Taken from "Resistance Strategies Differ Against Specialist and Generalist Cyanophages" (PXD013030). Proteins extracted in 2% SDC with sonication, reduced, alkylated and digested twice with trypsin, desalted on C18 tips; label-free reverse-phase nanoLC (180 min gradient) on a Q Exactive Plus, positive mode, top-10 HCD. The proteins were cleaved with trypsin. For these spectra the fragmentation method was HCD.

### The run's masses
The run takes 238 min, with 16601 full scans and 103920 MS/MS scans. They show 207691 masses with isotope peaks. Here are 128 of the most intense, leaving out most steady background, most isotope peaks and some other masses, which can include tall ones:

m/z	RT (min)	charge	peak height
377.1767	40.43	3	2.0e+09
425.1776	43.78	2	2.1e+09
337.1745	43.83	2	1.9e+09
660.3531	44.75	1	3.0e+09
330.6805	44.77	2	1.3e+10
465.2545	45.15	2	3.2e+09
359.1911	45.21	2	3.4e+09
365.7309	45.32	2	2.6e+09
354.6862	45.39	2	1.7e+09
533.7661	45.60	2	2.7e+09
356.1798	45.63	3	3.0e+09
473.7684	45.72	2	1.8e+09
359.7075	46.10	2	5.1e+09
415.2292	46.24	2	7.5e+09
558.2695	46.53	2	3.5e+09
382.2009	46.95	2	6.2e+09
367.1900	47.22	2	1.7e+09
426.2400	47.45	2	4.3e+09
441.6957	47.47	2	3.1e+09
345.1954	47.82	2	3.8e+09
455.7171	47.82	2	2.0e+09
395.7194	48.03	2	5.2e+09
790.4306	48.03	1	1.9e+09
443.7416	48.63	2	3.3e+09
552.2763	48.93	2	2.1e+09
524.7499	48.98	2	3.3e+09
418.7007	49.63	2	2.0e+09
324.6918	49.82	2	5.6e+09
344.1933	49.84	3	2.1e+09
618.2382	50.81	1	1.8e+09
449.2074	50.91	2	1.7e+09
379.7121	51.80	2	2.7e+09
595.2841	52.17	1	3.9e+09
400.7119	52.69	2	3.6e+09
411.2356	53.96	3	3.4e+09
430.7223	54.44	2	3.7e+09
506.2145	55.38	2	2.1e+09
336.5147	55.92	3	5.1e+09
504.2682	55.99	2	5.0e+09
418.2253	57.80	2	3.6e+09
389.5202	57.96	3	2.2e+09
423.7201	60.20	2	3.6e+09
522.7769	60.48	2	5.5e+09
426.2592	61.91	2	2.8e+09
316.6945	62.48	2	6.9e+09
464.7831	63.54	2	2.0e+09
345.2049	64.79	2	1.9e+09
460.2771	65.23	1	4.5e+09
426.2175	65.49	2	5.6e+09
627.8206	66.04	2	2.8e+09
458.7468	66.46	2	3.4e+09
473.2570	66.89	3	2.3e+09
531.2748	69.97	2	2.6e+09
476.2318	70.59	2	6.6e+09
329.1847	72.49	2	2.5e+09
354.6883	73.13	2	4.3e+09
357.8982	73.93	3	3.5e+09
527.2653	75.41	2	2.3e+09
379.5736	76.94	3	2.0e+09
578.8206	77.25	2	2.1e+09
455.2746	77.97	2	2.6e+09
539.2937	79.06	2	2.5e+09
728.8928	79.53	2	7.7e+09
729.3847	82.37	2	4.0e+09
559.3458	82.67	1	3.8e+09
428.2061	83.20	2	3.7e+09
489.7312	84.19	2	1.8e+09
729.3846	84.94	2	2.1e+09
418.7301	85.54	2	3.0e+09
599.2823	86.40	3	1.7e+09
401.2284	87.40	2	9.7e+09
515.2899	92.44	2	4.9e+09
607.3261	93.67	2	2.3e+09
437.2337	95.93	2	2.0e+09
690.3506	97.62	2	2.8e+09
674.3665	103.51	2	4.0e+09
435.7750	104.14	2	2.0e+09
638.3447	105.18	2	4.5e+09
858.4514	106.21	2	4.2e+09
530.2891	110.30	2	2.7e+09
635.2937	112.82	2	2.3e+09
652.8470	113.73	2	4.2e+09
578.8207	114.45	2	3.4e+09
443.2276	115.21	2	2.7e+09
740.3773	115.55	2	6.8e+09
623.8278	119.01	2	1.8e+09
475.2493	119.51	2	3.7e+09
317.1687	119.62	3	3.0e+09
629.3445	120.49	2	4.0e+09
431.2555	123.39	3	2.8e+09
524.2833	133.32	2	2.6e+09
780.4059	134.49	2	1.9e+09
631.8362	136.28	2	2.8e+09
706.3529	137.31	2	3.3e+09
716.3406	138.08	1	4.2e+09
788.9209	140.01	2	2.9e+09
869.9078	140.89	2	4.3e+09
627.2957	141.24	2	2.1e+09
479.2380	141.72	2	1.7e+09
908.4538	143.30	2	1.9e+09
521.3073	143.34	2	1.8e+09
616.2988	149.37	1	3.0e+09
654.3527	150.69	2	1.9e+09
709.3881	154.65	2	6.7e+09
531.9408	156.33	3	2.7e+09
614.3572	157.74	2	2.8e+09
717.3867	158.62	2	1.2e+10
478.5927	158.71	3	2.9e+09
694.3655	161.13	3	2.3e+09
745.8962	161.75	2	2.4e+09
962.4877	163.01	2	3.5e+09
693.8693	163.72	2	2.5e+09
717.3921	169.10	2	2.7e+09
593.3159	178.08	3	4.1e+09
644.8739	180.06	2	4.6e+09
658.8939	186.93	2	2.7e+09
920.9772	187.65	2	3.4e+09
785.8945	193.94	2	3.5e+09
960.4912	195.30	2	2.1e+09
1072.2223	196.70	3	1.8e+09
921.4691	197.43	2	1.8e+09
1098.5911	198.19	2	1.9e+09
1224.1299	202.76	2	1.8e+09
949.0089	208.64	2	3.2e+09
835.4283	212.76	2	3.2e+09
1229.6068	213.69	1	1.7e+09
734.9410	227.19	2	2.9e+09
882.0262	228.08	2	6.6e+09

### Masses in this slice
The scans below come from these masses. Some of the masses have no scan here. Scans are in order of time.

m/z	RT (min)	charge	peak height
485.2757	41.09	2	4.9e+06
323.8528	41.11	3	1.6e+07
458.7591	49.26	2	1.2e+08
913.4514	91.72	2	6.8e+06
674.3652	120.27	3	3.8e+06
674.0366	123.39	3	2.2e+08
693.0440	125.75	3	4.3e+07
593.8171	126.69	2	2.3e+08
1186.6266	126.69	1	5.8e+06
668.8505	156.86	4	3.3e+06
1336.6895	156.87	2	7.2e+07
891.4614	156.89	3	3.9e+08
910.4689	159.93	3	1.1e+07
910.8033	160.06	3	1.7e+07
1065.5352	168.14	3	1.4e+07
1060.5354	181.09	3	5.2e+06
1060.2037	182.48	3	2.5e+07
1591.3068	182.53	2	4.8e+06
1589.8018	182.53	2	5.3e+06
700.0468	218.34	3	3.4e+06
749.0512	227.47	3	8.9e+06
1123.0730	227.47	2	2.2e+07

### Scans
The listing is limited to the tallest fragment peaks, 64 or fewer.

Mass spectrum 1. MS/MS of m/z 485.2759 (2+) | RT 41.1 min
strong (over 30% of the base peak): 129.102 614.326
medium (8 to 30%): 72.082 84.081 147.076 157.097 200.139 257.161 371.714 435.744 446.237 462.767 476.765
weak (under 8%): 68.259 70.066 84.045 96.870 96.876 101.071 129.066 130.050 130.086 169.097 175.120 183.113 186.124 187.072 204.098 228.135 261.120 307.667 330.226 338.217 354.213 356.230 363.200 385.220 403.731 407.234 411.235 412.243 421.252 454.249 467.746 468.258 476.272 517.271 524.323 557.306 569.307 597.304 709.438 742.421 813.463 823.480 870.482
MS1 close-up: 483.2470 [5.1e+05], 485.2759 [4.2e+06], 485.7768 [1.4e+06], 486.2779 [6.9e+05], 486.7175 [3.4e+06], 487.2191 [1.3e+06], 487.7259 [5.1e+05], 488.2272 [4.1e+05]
Annotated peaks:
| m/z | ion |
|---|---|
| 147.076 | y1 |
| 204.098 | y2 |
| 261.120 | y3 |
| 446.237 | y4 |
| 517.271 | y5 |
| 614.326 | y6 |
| 307.667 | y6++ |
| 742.421 | y7 |
| 371.714 | y7++ |
| 813.463 | y8 |
| 407.234 | y8++ |
| 870.482 | y9 |
| 435.744 | y9++ |
| 157.097 | b2 |
| 228.135 | b3 |
| 356.230 | b4 |
| 524.323 | b6 |
| 709.438 | b7 |
| 823.480 | b9 |
| 412.243 | b9++ |
| 129.066 | y1-H2O |
| 130.050 | y1-NH3 |
| 187.072 | y2-NH3 |
| 597.304 | y6-NH3 |
| 363.200 | y7-NH3++ |
| 338.217 | b4-H2O |
| 403.731 | b9-NH3++ |
| 129.102 | a2 |
| 200.139 | a3 |
| 476.272 | precursor-H2O++ |
| 476.765 | precursor-NH3++ |
| 169.097 | internal-PA |
| 257.161 | internal-AK[Carbamidomethyl] |
| 354.213 | internal-PAK[Carbamidomethyl] |
| 411.235 | internal-PAK[Carbamidomethyl]G |
| 468.258 | internal-PAK[Carbamidomethyl]GG |
| 70.066 | immonium P |
| 72.082 | immonium V |
| 84.045 | immonium Q-NH3 |
| 84.081 | immonium K-NH3 |
| 101.071 | immonium Q |
Top candidate: VGAKPAK[Carbamidomethyl]GGQ
Probability correct: 0.90
Competing matches: -

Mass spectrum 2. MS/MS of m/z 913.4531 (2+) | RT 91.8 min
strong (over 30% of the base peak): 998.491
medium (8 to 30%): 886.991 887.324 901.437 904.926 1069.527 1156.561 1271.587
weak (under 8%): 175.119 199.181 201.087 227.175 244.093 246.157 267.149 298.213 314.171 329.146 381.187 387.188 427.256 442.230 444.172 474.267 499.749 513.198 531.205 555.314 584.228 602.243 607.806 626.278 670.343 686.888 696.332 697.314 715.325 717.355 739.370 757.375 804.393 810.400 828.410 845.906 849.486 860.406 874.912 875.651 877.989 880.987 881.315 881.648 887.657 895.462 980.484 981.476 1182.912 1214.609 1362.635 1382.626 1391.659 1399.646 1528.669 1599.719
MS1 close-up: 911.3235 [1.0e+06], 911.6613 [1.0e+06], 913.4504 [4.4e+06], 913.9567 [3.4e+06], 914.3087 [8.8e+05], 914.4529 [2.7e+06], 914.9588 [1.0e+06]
Annotated peaks:
| m/z | ion |
|---|---|
| 175.119 | y1 |
| 246.157 | y2 |
| 474.267 | y4 |
| 717.355 | y6 |
| 901.437 | y8 |
| 998.491 | y9 |
| 499.749 | y9++ |
| 1069.527 | y10 |
| 1156.561 | y11 |
| 1271.587 | y12 |
| 1399.646 | y13 |
| 1599.719 | y15 |
| 227.175 | b2 |
| 298.213 | b3 |
| 427.256 | b4 |
| 555.314 | b5 |
| 670.343 | b6 |
| 757.375 | b7 |
| 828.410 | b8 |
| 980.484 | y9-H2O |
| 1382.626 | y13-NH3 |
| 810.400 | b8-H2O |
| 199.181 | a2 |
| 201.087 | internal-AE |
| 244.093 | internal-QD |
| 314.171 | internal-IAE |
| 329.146 | internal-AEQ |
| 442.230 | internal-IAEQ |
| 444.172 | internal-AEQD |
Top candidate: LIAEQDSAPPSNEEVAR
Probability correct: 0.99
Competing matches: -

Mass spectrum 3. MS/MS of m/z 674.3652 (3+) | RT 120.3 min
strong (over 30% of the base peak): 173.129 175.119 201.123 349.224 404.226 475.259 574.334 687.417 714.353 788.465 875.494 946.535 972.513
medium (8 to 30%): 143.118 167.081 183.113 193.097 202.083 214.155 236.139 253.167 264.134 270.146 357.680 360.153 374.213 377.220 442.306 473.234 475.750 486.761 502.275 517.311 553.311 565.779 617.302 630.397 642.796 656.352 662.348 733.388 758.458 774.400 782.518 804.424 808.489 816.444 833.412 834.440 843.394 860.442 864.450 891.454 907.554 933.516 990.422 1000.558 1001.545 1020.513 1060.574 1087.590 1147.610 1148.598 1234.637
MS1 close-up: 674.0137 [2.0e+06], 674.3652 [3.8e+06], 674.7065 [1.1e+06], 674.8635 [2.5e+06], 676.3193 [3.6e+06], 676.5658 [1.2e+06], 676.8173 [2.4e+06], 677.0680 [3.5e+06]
Annotated peaks:
| m/z | ion |
|---|---|
| 175.119 | y1 |
| 404.226 | y3 |
| 517.311 | y4 |
| 630.397 | y5 |
| 758.458 | y6 |
| 1000.558 | y9 |
| 1087.590 | y10 |
| 553.311 | b5 |
| 374.213 | b7++ |
| 834.440 | b8 |
| 933.516 | b9 |
| 253.167 | b2-NH3 |
| 816.444 | b8-H2O |
| 864.450 | b17-NH3++ |
Top candidate: LRPGEPPSVSGGQQLLQTR selected as M+1
Probability correct: 0.80
Competing matches: LRPGEPPSVSGGQ[Deamidated]QLLQTR (0.05)
The 1 Da shift has two readings: isotope or deamidation.

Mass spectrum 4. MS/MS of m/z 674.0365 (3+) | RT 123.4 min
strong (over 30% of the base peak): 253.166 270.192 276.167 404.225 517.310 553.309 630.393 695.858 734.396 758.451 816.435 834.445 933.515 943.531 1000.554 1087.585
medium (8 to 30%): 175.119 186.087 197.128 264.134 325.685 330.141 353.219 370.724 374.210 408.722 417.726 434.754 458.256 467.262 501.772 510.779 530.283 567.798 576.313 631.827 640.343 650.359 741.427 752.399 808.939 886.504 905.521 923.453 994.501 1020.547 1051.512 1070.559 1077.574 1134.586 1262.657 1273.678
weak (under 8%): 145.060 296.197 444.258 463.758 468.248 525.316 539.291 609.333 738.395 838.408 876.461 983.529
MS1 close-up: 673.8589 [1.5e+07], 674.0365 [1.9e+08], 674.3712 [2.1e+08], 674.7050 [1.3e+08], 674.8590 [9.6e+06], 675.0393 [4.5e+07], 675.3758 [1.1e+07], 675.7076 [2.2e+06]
Annotated peaks:
| m/z | ion |
|---|---|
| 175.119 | y1 |
| 276.167 | y2 |
| 404.225 | y3 |
| 517.310 | y4 |
| 630.393 | y5 |
| 758.451 | y6 |
| 886.504 | y7 |
| 943.531 | y8 |
| 1000.554 | y9 |
| 1087.585 | y10 |
| 1273.678 | y12 |
| 734.396 | y14++ |
| 270.192 | b2 |
| 553.309 | b5 |
| 650.359 | b6 |
| 325.685 | b6++ |
| 374.210 | b7++ |
| 834.445 | b8 |
| 417.726 | b8++ |
| 933.515 | b9 |
| 467.262 | b9++ |
| 1020.547 | b10 |
| 510.779 | b10++ |
| 1077.574 | b11 |
| 539.291 | b11++ |
| 1134.586 | b12 |
| 567.798 | b12++ |
| 1262.657 | b13 |
| 631.827 | b13++ |
| 695.858 | b14++ |
| 752.399 | b15++ |
| 808.939 | b16++ |
| 741.427 | y6-NH3 |
| 370.724 | y6-H2O++ |
| 434.754 | y7-H2O++ |
| 463.758 | y8-NH3++ |
| 983.529 | y9-NH3 |
| 1070.559 | y10-NH3 |
| 253.166 | b2-NH3 |
| 816.435 | b8-H2O |
| 408.722 | b8-H2O++ |
| 458.256 | b9-H2O++ |
| 501.772 | b10-H2O++ |
| 530.283 | b11-H2O++ |
| 525.316 | a5 |
| 905.521 | a9 |
| 145.060 | internal-SG |
| 186.087 | internal-GQ |
| 330.141 | internal-SGGQ |
| 468.248 | internal-PPSVS |
Top candidate: LRPGEPPSVSGGQQLLQTR
Probability correct: 0.99
Competing matches: -

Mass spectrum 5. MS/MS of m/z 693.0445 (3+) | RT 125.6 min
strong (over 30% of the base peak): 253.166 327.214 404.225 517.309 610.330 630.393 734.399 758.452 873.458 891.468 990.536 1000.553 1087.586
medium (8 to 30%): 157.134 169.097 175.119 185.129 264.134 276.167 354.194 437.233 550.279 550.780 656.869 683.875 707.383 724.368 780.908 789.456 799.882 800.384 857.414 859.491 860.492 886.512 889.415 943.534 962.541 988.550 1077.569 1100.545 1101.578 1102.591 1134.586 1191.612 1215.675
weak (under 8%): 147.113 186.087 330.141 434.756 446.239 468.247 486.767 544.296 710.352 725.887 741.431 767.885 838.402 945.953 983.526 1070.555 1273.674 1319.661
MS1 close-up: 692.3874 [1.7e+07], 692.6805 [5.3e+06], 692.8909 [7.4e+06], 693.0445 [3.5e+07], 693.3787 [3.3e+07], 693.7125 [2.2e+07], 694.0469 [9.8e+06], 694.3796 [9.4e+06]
Compared with scan 4, the neutral mass is about 57.02 Da heavier. Shared peaks include scan 4's y5, y6, y7, y8, y9, y10, y12 and y14++. Moved by the same mass, divided by the ion's charge: that scan's b2 to 327.214, b5 to 610.330, b6 to 707.383, b6++ to 354.194, b8 to 891.468.
Annotated peaks:
| m/z | ion |
|---|---|
| 175.119 | y1 |
| 276.167 | y2 |
| 404.225 | y3 |
| 517.309 | y4 |
| 630.393 | y5 |
| 758.452 | y6 |
| 886.512 | y7 |
| 943.534 | y8 |
| 1000.553 | y9 |
| 1087.586 | y10 |
| 544.296 | y10++ |
| 1273.674 | y12 |
| 734.399 | y14++ |
| 327.214 | b2 |
| 610.330 | b5 |
| 707.383 | b6 |
| 354.194 | b6++ |
| 891.468 | b8 |
| 446.239 | b8++ |
| 990.536 | b9 |
| 1077.569 | b10 |
| 1134.586 | b11 |
| 1191.612 | b12 |
| 1319.661 | b13 |
| 724.368 | b14++ |
| 780.908 | b15++ |
| 741.431 | y6-NH3 |
| 434.756 | y7-H2O++ |
| 983.526 | y9-NH3 |
| 1070.555 | y10-NH3 |
| 725.887 | y14-NH3++ |
| 873.458 | b8-H2O |
| 437.233 | b8-H2O++ |
| 486.767 | b9-H2O++ |
| 962.541 | a9 |
| 186.087 | internal-GQ |
| 330.141 | internal-SGGQ |
| 468.247 | internal-PPSVS |
Top candidate: [Carbamidomethyl]-LRPGEPPSVSGGQQLLQTR
Probability correct: 0.60
Competing matches: LRPGE[Carbamidomethyl]PPSVSGGQQLLQTR (0.05); something unlisted (0.35)
The fragments leave the site open.

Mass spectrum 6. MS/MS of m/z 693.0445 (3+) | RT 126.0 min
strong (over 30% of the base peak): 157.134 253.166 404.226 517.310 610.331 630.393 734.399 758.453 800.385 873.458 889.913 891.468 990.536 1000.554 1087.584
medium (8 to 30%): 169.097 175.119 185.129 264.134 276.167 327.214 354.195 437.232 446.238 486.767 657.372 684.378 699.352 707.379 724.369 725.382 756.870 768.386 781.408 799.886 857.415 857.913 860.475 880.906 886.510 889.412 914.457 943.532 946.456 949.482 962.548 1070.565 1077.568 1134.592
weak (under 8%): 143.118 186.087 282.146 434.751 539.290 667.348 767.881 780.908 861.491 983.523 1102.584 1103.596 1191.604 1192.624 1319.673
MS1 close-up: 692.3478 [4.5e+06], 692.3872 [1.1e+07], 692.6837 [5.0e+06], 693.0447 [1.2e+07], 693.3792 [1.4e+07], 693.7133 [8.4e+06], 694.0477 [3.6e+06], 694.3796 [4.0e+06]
Compared with scan 4, this peptide measures about 57.02 Da heavier. The peaks in common include scan 4's y4, y5, y6, y7, y8, y9, y10 and y14++. Moved by the same mass, divided by the ion's charge: that scan's b2 to 327.214, b5 to 610.331, b6 to 707.379, b6++ to 354.195, b8 to 891.468.
Annotated peaks:
| m/z | ion |
|---|---|
| 175.119 | y1 |
| 276.167 | y2 |
| 404.226 | y3 |
| 517.310 | y4 |
| 630.393 | y5 |
| 758.453 | y6 |
| 886.510 | y7 |
| 943.532 | y8 |
| 1000.554 | y9 |
| 1087.584 | y10 |
| 734.399 | y14++ |
| 327.214 | b2 |
| 610.331 | b5 |
| 707.379 | b6 |
| 354.195 | b6++ |
| 891.468 | b8 |
| 446.238 | b8++ |
| 990.536 | b9 |
| 1077.568 | b10 |
| 539.290 | b10++ |
| 1134.592 | b11 |
| 1191.604 | b12 |
| 1319.673 | b13 |
| 724.369 | b14++ |
| 780.908 | b15++ |
| 434.751 | y7-H2O++ |
| 983.523 | y9-NH3 |
| 1070.565 | y10-NH3 |
| 873.458 | b8-H2O |
| 437.232 | b8-H2O++ |
| 486.767 | b9-H2O++ |
| 143.118 | a1 |
| 962.548 | a9 |
| 186.087 | internal-GQ |
| 264.134 | internal-PPS-H2O |
| 282.146 | internal-PPS |
| 781.408 | b15++ 13C |
Top candidate: [Carbamidomethyl]-LRPGEPPSVSGGQQLLQTR
Probability correct: 0.55
Competing matches: LRPGE[Carbamidomethyl]PPSVSGGQQLLQTR (0.05); something unlisted (0.40)
The fragments leave the site open.

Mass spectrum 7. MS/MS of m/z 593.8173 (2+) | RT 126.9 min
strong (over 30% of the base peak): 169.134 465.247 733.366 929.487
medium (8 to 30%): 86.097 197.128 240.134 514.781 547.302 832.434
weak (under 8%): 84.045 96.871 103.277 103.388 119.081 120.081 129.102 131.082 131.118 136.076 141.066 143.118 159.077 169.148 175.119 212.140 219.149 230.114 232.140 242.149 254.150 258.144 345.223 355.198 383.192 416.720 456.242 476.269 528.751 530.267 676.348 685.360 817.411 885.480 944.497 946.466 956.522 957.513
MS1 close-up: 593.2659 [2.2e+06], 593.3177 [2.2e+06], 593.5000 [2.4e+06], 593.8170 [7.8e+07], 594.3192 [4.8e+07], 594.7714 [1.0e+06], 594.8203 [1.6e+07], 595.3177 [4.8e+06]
Annotated peaks:
| m/z | ion |
|---|---|
| 175.119 | y1 |
| 232.140 | y2 |
| 345.223 | y3 |
| 476.269 | y4 |
| 547.302 | y5 |
| 676.348 | y6 |
| 733.366 | y7 |
| 832.434 | y8 |
| 416.720 | y8++ |
| 929.487 | y9 |
| 465.247 | y9++ |
| 514.781 | y10++ |
| 159.077 | b2 |
| 258.144 | b3 |
| 355.198 | b4 |
| 456.242 | y9-H2O++ |
| 141.066 | b2-H2O |
| 240.134 | b3-H2O |
| 131.082 | a2 |
| 169.134 | internal-VP-CO |
| 197.128 | internal-VP |
| 254.150 | internal-PVG |
| 383.192 | internal-PVGE |
| 84.045 | immonium E-H2O |
| 86.097 | immonium L/I |
Top candidate: ASVPVGEAMLGR
Probability correct: 0.99
Competing matches: -

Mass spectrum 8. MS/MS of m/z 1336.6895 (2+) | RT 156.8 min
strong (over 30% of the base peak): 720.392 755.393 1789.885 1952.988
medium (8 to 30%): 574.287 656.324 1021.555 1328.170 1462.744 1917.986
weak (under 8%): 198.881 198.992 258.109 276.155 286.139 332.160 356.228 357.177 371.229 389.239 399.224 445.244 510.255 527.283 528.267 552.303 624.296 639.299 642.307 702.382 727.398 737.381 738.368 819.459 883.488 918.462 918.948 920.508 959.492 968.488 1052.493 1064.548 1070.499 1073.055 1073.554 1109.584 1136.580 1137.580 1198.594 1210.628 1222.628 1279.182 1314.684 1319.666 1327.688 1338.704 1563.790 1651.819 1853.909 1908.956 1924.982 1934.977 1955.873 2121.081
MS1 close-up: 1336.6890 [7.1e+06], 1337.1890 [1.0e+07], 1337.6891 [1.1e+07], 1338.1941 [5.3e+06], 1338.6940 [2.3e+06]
Annotated peaks:
| m/z | ion |
|---|---|
| 276.155 | y2 |
| 389.239 | y3 |
| 552.303 | y4 |
| 720.392 | y6 |
| 819.459 | y7 |
| 920.508 | y8 |
| 1021.555 | y9 |
| 1136.580 | y10 |
| 1462.744 | y13 |
| 1563.790 | y14 |
| 1789.885 | y16 |
| 1917.986 | y17 |
| 959.492 | y17++ |
| 1073.055 | y19++ |
| 1137.580 | y20++ |
| 1222.628 | y22++ |
| 1279.182 | y23++ |
| 286.139 | b3 |
| 399.224 | b4 |
| 528.267 | b5 |
| 656.324 | b6 |
| 755.393 | b7 |
| 883.488 | b8 |
| 1109.584 | b10 |
| 1210.628 | b11 |
| 1651.819 | b15 |
| 1853.909 | b17 |
| 1952.988 | b18 |
| 2121.081 | b20 |
| 371.229 | y3-H2O |
| 702.382 | y6-H2O |
| 1064.548 | y19-NH3++ |
| 510.255 | b5-H2O |
| 639.299 | b6-NH3 |
| 737.381 | b7-H2O |
| 738.368 | b7-NH3 |
| 918.462 | b17-H2O++ |
| 918.948 | b17-NH3++ |
| 1934.977 | b18-H2O |
| 968.488 | b18-NH3++ |
| 727.398 | a7 |
| 1924.982 | a18 |
| 1327.688 | precursor-H2O++ |
| 1328.170 | precursor-NH3++ |
| 258.109 | internal-EQ |
| 332.160 | internal-PAY |
| 356.228 | internal-QVK |
| 357.177 | internal-EQV |
| 445.244 | internal-PAYL |
| 574.287 | internal-PAYLE |
| 1073.554 | y19++ 13C |
Top candidate: DLGIEQVKPETPTQDTTVPAYLEK
Probability correct: 0.99
Competing matches: -

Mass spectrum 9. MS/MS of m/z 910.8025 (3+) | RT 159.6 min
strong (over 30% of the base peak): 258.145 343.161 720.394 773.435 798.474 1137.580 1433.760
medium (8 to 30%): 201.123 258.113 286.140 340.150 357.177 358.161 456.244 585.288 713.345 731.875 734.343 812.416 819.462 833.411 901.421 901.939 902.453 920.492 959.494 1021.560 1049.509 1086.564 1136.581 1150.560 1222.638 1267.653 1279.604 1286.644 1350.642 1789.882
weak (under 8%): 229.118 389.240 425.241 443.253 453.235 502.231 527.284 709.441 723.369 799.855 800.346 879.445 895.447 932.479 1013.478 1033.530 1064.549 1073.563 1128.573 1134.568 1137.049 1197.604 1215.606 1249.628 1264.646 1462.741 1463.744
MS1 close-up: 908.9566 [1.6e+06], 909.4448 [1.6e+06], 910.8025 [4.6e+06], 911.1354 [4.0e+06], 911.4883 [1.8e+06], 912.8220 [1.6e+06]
Annotated peaks: nothing assigned
Top candidate: unknown

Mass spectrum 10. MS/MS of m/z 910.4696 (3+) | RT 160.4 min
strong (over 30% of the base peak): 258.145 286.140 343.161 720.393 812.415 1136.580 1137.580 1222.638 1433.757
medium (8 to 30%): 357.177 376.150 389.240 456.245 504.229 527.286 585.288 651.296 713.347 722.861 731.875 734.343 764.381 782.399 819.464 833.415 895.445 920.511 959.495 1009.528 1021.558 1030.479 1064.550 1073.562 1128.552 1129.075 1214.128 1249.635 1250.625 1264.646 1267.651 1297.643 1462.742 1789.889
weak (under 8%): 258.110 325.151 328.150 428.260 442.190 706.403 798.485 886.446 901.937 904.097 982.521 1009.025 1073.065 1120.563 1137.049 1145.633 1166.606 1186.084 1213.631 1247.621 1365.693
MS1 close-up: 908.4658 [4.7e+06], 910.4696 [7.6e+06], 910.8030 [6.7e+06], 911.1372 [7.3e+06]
Against scan 8, this peptide measures about 57.02 Da heavier. Recurring here: that scan's y9, y10, y13, y16, y17++, y19++, y20++ and y22++. Moved by the same mass: that scan's b3 to 343.161, b4 to 456.245, b5 to 585.288, b6 to 713.347, b7 to 812.415.
Annotated peaks:
| m/z | ion |
|---|---|
| 389.240 | y3 |
| 720.393 | y6 |
| 819.464 | y7 |
| 920.511 | y8 |
| 1021.558 | y9 |
| 1136.580 | y10 |
| 1264.646 | y11 |
| 1365.693 | y12 |
| 1462.742 | y13 |
| 731.875 | y13++ |
| 782.399 | y14++ |
| 1789.889 | y16 |
| 895.445 | y16++ |
| 959.495 | y17++ |
| 1009.025 | y18++ |
| 1073.065 | y19++ |
| 1137.580 | y20++ |
| 1222.638 | y22++ |
| 286.140 | b2 |
| 343.161 | b3 |
| 456.245 | b4 |
| 585.288 | b5 |
| 713.347 | b6 |
| 812.415 | b7 |
| 1166.606 | b10 |
| 1267.651 | b11 |
| 1247.621 | y11-NH3 |
| 886.446 | y16-H2O++ |
| 1064.550 | y19-NH3++ |
| 1129.075 | y20-NH3++ |
| 1213.631 | y22-H2O++ |
| 1214.128 | y22-NH3++ |
| 325.151 | b3-H2O |
| 1249.635 | b11-H2O |
| 1250.625 | b11-NH3 |
| 258.145 | a2 |
| 258.110 | internal-EQ |
| 328.150 | internal-PET |
| 357.177 | internal-EQV |
| 442.190 | internal-PTQD |
| 1009.528 | y18++ 13C |
| 1073.562 | y19++ 13C |
Top candidate: [Carbamidomethyl]-DLGIEQVKPETPTQDTTVPAYLEK
Probability correct: 0.70
Competing matches: something unlisted (0.30)

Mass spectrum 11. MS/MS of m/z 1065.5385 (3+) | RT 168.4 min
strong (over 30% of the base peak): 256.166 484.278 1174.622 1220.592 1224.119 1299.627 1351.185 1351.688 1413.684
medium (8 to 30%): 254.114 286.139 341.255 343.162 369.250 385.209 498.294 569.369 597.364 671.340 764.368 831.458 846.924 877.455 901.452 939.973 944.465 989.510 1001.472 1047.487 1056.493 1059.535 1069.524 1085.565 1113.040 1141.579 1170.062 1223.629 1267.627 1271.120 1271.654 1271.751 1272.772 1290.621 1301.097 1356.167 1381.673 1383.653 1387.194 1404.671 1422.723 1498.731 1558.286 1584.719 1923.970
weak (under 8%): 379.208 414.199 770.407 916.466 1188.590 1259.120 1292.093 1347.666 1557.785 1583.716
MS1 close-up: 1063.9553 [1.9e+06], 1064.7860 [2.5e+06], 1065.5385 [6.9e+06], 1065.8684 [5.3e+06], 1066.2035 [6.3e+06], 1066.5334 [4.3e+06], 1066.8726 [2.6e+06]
Annotated peaks:
| m/z | ion |
|---|---|
| 379.208 | y3 |
| 764.368 | y7 |
| 877.455 | y8 |
| 1174.622 | y11 |
| 846.924 | y16++ |
| 939.973 | y18++ |
| 989.510 | y19++ |
| 1069.524 | y20++ |
| 1113.040 | y21++ |
| 1170.062 | y22++ |
| 1220.592 | y23++ |
| 1271.120 | y24++ |
| 1299.627 | y25++ |
| 1356.167 | y26++ |
| 1413.684 | y27++ |
| 1498.731 | y29++ |
| 256.166 | b3 |
| 369.250 | b4 |
| 484.278 | b5 |
| 597.364 | b6 |
| 1188.590 | y23-CH4SO++ |
| 1267.627 | y25-CH4SO++ |
| 1290.621 | y25-H2O++ |
| 1381.673 | y27-CH4SO++ |
| 1404.671 | y27-H2O++ |
| 341.255 | a4 |
| 569.369 | a6 |
| 286.139 | internal-GID |
| 385.209 | internal-VGID |
Top candidate: VVGIDLGTTNSC[Carbamidomethyl]VSVM[Oxidation]EGGKPTVIANAEGFR
Probability correct: 0.99
Competing matches: -

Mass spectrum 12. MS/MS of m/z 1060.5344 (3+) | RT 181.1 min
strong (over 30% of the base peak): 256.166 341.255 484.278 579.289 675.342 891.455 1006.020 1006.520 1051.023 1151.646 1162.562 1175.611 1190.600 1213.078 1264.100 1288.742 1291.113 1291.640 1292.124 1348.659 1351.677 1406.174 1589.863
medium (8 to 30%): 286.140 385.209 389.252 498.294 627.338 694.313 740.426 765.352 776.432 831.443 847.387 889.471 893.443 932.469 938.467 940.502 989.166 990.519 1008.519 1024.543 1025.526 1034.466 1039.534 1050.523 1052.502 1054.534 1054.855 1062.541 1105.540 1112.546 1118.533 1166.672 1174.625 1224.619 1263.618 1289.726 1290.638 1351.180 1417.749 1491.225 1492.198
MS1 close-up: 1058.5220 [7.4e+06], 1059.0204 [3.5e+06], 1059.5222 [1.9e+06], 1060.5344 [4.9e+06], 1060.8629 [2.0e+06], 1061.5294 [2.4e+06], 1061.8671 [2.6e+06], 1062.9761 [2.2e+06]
Compared with scan 11, the neutral mass is about 15.01 Da lighter. Shared peaks include that scan's b3 and b5. Moved by the same mass, divided by the ion's charge: scan 11's y18++ to 932.469, y21++ to 1105.540, y22++ to 1162.562, y23++ to 1213.078, y24++ to 1263.618.
Annotated peaks:
| m/z | ion |
|---|---|
| 579.289 | y5 |
| 694.313 | y6 |
| 765.352 | y7 |
| 1175.611 | y11 |
| 1417.749 | y14 |
| 932.469 | y18++ |
| 1105.540 | y21++ |
| 1162.562 | y22++ |
| 1213.078 | y23++ |
| 1263.618 | y24++ |
| 1292.124 | y25++ |
| 1348.659 | y26++ |
| 1406.174 | y27++ |
| 1491.225 | y29++ |
| 256.166 | b3 |
| 484.278 | b5 |
| 1039.534 | b11-H2O |
| 1054.534 | precursor-H2O+++ |
| 1054.855 | precursor-NH3+++ |
| 286.140 | internal-GID |
| 385.209 | internal-VGID |
Top candidate: VVGIDLGTTNSC[Carbamidomethyl]VSVMEGGKPTVIAN[Deamidated]AEGFR
Probability correct: 0.99
Competing matches: -

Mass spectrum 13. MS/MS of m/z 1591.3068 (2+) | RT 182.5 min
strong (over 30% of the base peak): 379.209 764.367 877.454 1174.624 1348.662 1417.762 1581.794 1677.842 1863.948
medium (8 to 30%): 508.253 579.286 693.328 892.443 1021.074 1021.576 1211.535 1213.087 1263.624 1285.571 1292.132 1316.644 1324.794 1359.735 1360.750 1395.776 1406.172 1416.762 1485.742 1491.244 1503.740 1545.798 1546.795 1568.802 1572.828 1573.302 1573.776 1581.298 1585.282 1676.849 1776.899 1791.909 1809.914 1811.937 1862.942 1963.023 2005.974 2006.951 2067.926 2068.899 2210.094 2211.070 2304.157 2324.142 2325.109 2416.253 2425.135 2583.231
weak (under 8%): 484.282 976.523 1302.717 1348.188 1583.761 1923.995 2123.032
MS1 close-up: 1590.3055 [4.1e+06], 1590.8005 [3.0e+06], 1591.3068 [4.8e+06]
Annotated peaks:
| m/z | ion |
|---|---|
| 379.209 | y3 |
| 508.253 | y4 |
| 579.286 | y5 |
| 693.328 | y6 |
| 764.367 | y7 |
| 877.454 | y8 |
| 976.523 | y9 |
| 1174.624 | y11 |
| 1302.717 | y12 |
| 1359.735 | y13 |
| 1416.762 | y14 |
| 1545.798 | y15 |
| 1676.849 | y16 |
| 1862.942 | y18 |
| 2324.142 | y22 |
| 2425.135 | y23 |
| 1213.087 | y23++ |
| 1263.624 | y24++ |
| 2583.231 | y25 |
| 1292.132 | y25++ |
| 1348.662 | y26++ |
| 1406.172 | y27++ |
| 1491.244 | y29++ |
| 484.282 | b5 |
| 1503.740 | b15 |
| 2005.974 | b20 |
| 2416.253 | b24 |
| 1485.742 | b15-H2O |
| 1581.298 | precursor-H2O++ |
| 1581.794 | precursor-NH3++ |
| 1360.750 | y13 13C |
| 1417.762 | y14 13C |
| 1546.795 | y15 13C |
| 1677.842 | y16 13C |
| 1863.948 | y18 13C |
Top candidate: VVGIDLGTTN[Deamidated]SC[Carbamidomethyl]VSVMEGGKPTVIANAEGFR selected as M+2
Probability correct: 0.90
Competing matches: -

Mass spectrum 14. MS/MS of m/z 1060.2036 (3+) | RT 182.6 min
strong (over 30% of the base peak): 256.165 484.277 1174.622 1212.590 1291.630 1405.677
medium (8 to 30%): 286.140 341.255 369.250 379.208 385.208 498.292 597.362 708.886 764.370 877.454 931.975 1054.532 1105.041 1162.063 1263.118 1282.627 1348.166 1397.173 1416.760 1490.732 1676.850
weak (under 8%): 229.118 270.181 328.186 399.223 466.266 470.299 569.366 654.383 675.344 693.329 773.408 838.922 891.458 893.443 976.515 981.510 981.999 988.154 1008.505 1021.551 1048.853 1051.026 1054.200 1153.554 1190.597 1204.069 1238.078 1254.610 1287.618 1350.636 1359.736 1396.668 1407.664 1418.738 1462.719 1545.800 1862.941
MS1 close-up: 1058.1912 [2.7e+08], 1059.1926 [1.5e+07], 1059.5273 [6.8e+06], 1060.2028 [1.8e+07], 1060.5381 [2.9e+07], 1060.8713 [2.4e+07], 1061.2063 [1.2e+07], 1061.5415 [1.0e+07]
Compared with scan 12, this peptide measures about 0.99 Da lighter. Shared peaks include that scan's b3 and b5. Moved by the same mass, divided by the ion's charge: scan 12's y6 to 693.329, y7 to 764.370, y11 to 1174.622, y14 to 1416.760, y18++ to 931.975.
Annotated peaks:
| m/z | ion |
|---|---|
| 379.208 | y3 |
| 693.329 | y6 |
| 764.370 | y7 |
| 877.454 | y8 |
| 976.515 | y9 |
| 1174.622 | y11 |
| 1359.736 | y13 |
| 1416.760 | y14 |
| 708.886 | y14++ |
| 1545.800 | y15 |
| 773.408 | y15++ |
| 1676.850 | y16 |
| 838.922 | y16++ |
| 1862.941 | y18 |
| 931.975 | y18++ |
| 981.510 | y19++ |
| 1105.041 | y21++ |
| 1162.063 | y22++ |
| 1212.590 | y23++ |
| 1263.118 | y24++ |
| 1291.630 | y25++ |
| 1348.166 | y26++ |
| 1405.677 | y27++ |
| 1490.732 | y29++ |
| 256.165 | b3 |
| 369.250 | b4 |
| 484.277 | b5 |
| 597.362 | b6 |
| 654.383 | b7 |
| 1153.554 | y22-NH3++ |
| 1204.069 | y23-NH3++ |
| 1254.610 | y24-NH3++ |
| 1282.627 | y25-H2O++ |
| 1396.668 | y27-H2O++ |
| 1397.173 | y27-NH3++ |
| 466.266 | b5-H2O |
| 341.255 | a4 |
| 569.366 | a6 |
| 1054.200 | precursor-H2O+++ |
| 1054.532 | precursor-NH3+++ |
| 229.118 | internal-ID |
| 270.181 | internal-VGI |
| 286.140 | internal-GID |
| 385.208 | internal-VGID |
| 399.223 | internal-GIDL |
Top candidate: VVGIDLGTTNSC[Carbamidomethyl]VSVMEGGKPTVIANAEGFR
Probability correct: 0.99
Competing matches: -

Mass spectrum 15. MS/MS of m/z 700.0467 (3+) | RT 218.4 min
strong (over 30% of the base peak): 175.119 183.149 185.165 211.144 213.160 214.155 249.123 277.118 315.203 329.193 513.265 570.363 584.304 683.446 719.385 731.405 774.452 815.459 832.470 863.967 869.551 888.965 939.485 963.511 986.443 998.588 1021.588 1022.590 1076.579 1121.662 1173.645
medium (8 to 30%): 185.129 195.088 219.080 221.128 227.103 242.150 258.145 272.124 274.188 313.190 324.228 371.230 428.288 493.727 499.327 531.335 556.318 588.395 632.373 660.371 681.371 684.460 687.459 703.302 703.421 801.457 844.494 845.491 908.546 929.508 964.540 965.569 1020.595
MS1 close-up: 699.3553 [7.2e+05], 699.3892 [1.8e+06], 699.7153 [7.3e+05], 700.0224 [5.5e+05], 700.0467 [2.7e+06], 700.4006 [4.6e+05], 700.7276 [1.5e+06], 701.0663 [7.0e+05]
Annotated peaks:
| m/z | ion |
|---|---|
| 315.203 | y3 |
| 428.288 | y4 |
| 499.327 | y5 |
| 570.363 | y6 |
| 683.446 | y7 |
| 869.551 | y9 |
| 998.588 | y10 |
| 195.088 | b2 |
| 986.443 | b10 |
| 493.727 | b10++ |
| 513.265 | b6-H2O |
Top candidate: GHPAPADGPWLESVLAALPAK selected as M+1
Probability correct: 0.99
Competing matches: -

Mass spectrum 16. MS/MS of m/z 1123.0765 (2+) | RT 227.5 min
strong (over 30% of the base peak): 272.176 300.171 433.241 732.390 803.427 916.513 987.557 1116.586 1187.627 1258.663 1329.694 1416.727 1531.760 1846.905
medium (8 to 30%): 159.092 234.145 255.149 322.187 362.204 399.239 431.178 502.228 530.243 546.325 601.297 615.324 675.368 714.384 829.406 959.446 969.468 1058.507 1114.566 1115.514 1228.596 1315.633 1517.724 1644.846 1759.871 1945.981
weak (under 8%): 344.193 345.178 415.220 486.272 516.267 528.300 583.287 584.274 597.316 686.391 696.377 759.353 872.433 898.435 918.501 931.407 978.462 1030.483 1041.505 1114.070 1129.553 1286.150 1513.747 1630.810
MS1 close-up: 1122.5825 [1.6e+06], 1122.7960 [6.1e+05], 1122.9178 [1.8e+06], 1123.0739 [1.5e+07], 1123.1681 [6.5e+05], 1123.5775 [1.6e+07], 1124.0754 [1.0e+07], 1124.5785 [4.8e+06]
Annotated peaks:
| m/z | ion |
|---|---|
| 234.145 | y2 |
| 362.204 | y3 |
| 433.241 | y4 |
| 546.325 | y5 |
| 675.368 | y6 |
| 732.390 | y7 |
| 803.427 | y8 |
| 916.513 | y9 |
| 1116.586 | y11 |
| 1187.627 | y12 |
| 1258.663 | y13 |
| 1329.694 | y14 |
| 1416.727 | y15 |
| 1531.760 | y16 |
| 1644.846 | y17 |
| 1759.871 | y18 |
| 1846.905 | y19 |
| 1945.981 | y20 |
| 300.171 | b2 |
| 399.239 | b3 |
| 486.272 | b4 |
| 601.297 | b5 |
| 714.384 | b6 |
| 829.406 | b7 |
| 1058.507 | b10 |
| 1129.553 | b11 |
| 1513.747 | b15 |
| 344.193 | y3-H2O |
| 345.178 | y3-NH3 |
| 583.287 | b5-H2O |
| 696.377 | b6-H2O |
| 898.435 | b8-H2O |
| 969.468 | b9-H2O |
| 272.176 | a2 |
| 686.391 | a6 |
| 1114.070 | precursor-H2O++ |
| 1114.566 | precursor-NH3++ |
| 415.220 | internal-LVSD |
| 431.178 | internal-SDLD |
| 159.092 | immonium W |
Top candidate: WLVSDLDSAAAEAIAGELAQSK
Probability correct: 0.99
Competing matches: -

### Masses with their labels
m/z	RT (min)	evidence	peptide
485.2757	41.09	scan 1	VGAKPAK[Carbamidomethyl]GGQ
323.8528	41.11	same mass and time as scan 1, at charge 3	VGAKPAK[Carbamidomethyl]GGQ
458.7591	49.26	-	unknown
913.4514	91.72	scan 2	LIAEQDSAPPSNEEVAR
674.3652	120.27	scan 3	LRPGEPPSVSGGQQLLQTR selected as M+1 (uncertain)
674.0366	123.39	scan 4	LRPGEPPSVSGGQQLLQTR
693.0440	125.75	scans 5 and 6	[Carbamidomethyl]-LRPGEPPSVSGGQQLLQTR (uncertain)
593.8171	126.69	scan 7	ASVPVGEAMLGR
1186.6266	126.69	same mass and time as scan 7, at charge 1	ASVPVGEAMLGR
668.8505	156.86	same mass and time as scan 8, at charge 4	DLGIEQVKPETPTQDTTVPAYLEK
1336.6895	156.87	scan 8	DLGIEQVKPETPTQDTTVPAYLEK
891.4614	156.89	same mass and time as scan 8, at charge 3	DLGIEQVKPETPTQDTTVPAYLEK
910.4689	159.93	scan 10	[Carbamidomethyl]-DLGIEQVKPETPTQDTTVPAYLEK (uncertain)
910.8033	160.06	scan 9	unknown
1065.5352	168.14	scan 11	VVGIDLGTTNSC[Carbamidomethyl]VSVM[Oxidation]EGGKPTVIANAEGFR
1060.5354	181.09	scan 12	VVGIDLGTTNSC[Carbamidomethyl]VSVMEGGKPTVIAN[Deamidated]AEGFR
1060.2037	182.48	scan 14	VVGIDLGTTNSC[Carbamidomethyl]VSVMEGGKPTVIANAEGFR
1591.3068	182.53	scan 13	VVGIDLGTTN[Deamidated]SC[Carbamidomethyl]VSVMEGGKPTVIANAEGFR selected as M+2
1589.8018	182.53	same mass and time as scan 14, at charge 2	VVGIDLGTTNSC[Carbamidomethyl]VSVMEGGKPTVIANAEGFR
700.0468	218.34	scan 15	GHPAPADGPWLESVLAALPAK selected as M+1
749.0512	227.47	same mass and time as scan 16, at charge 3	WLVSDLDSAAAEAIAGELAQSK
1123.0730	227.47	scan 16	WLVSDLDSAAAEAIAGELAQSK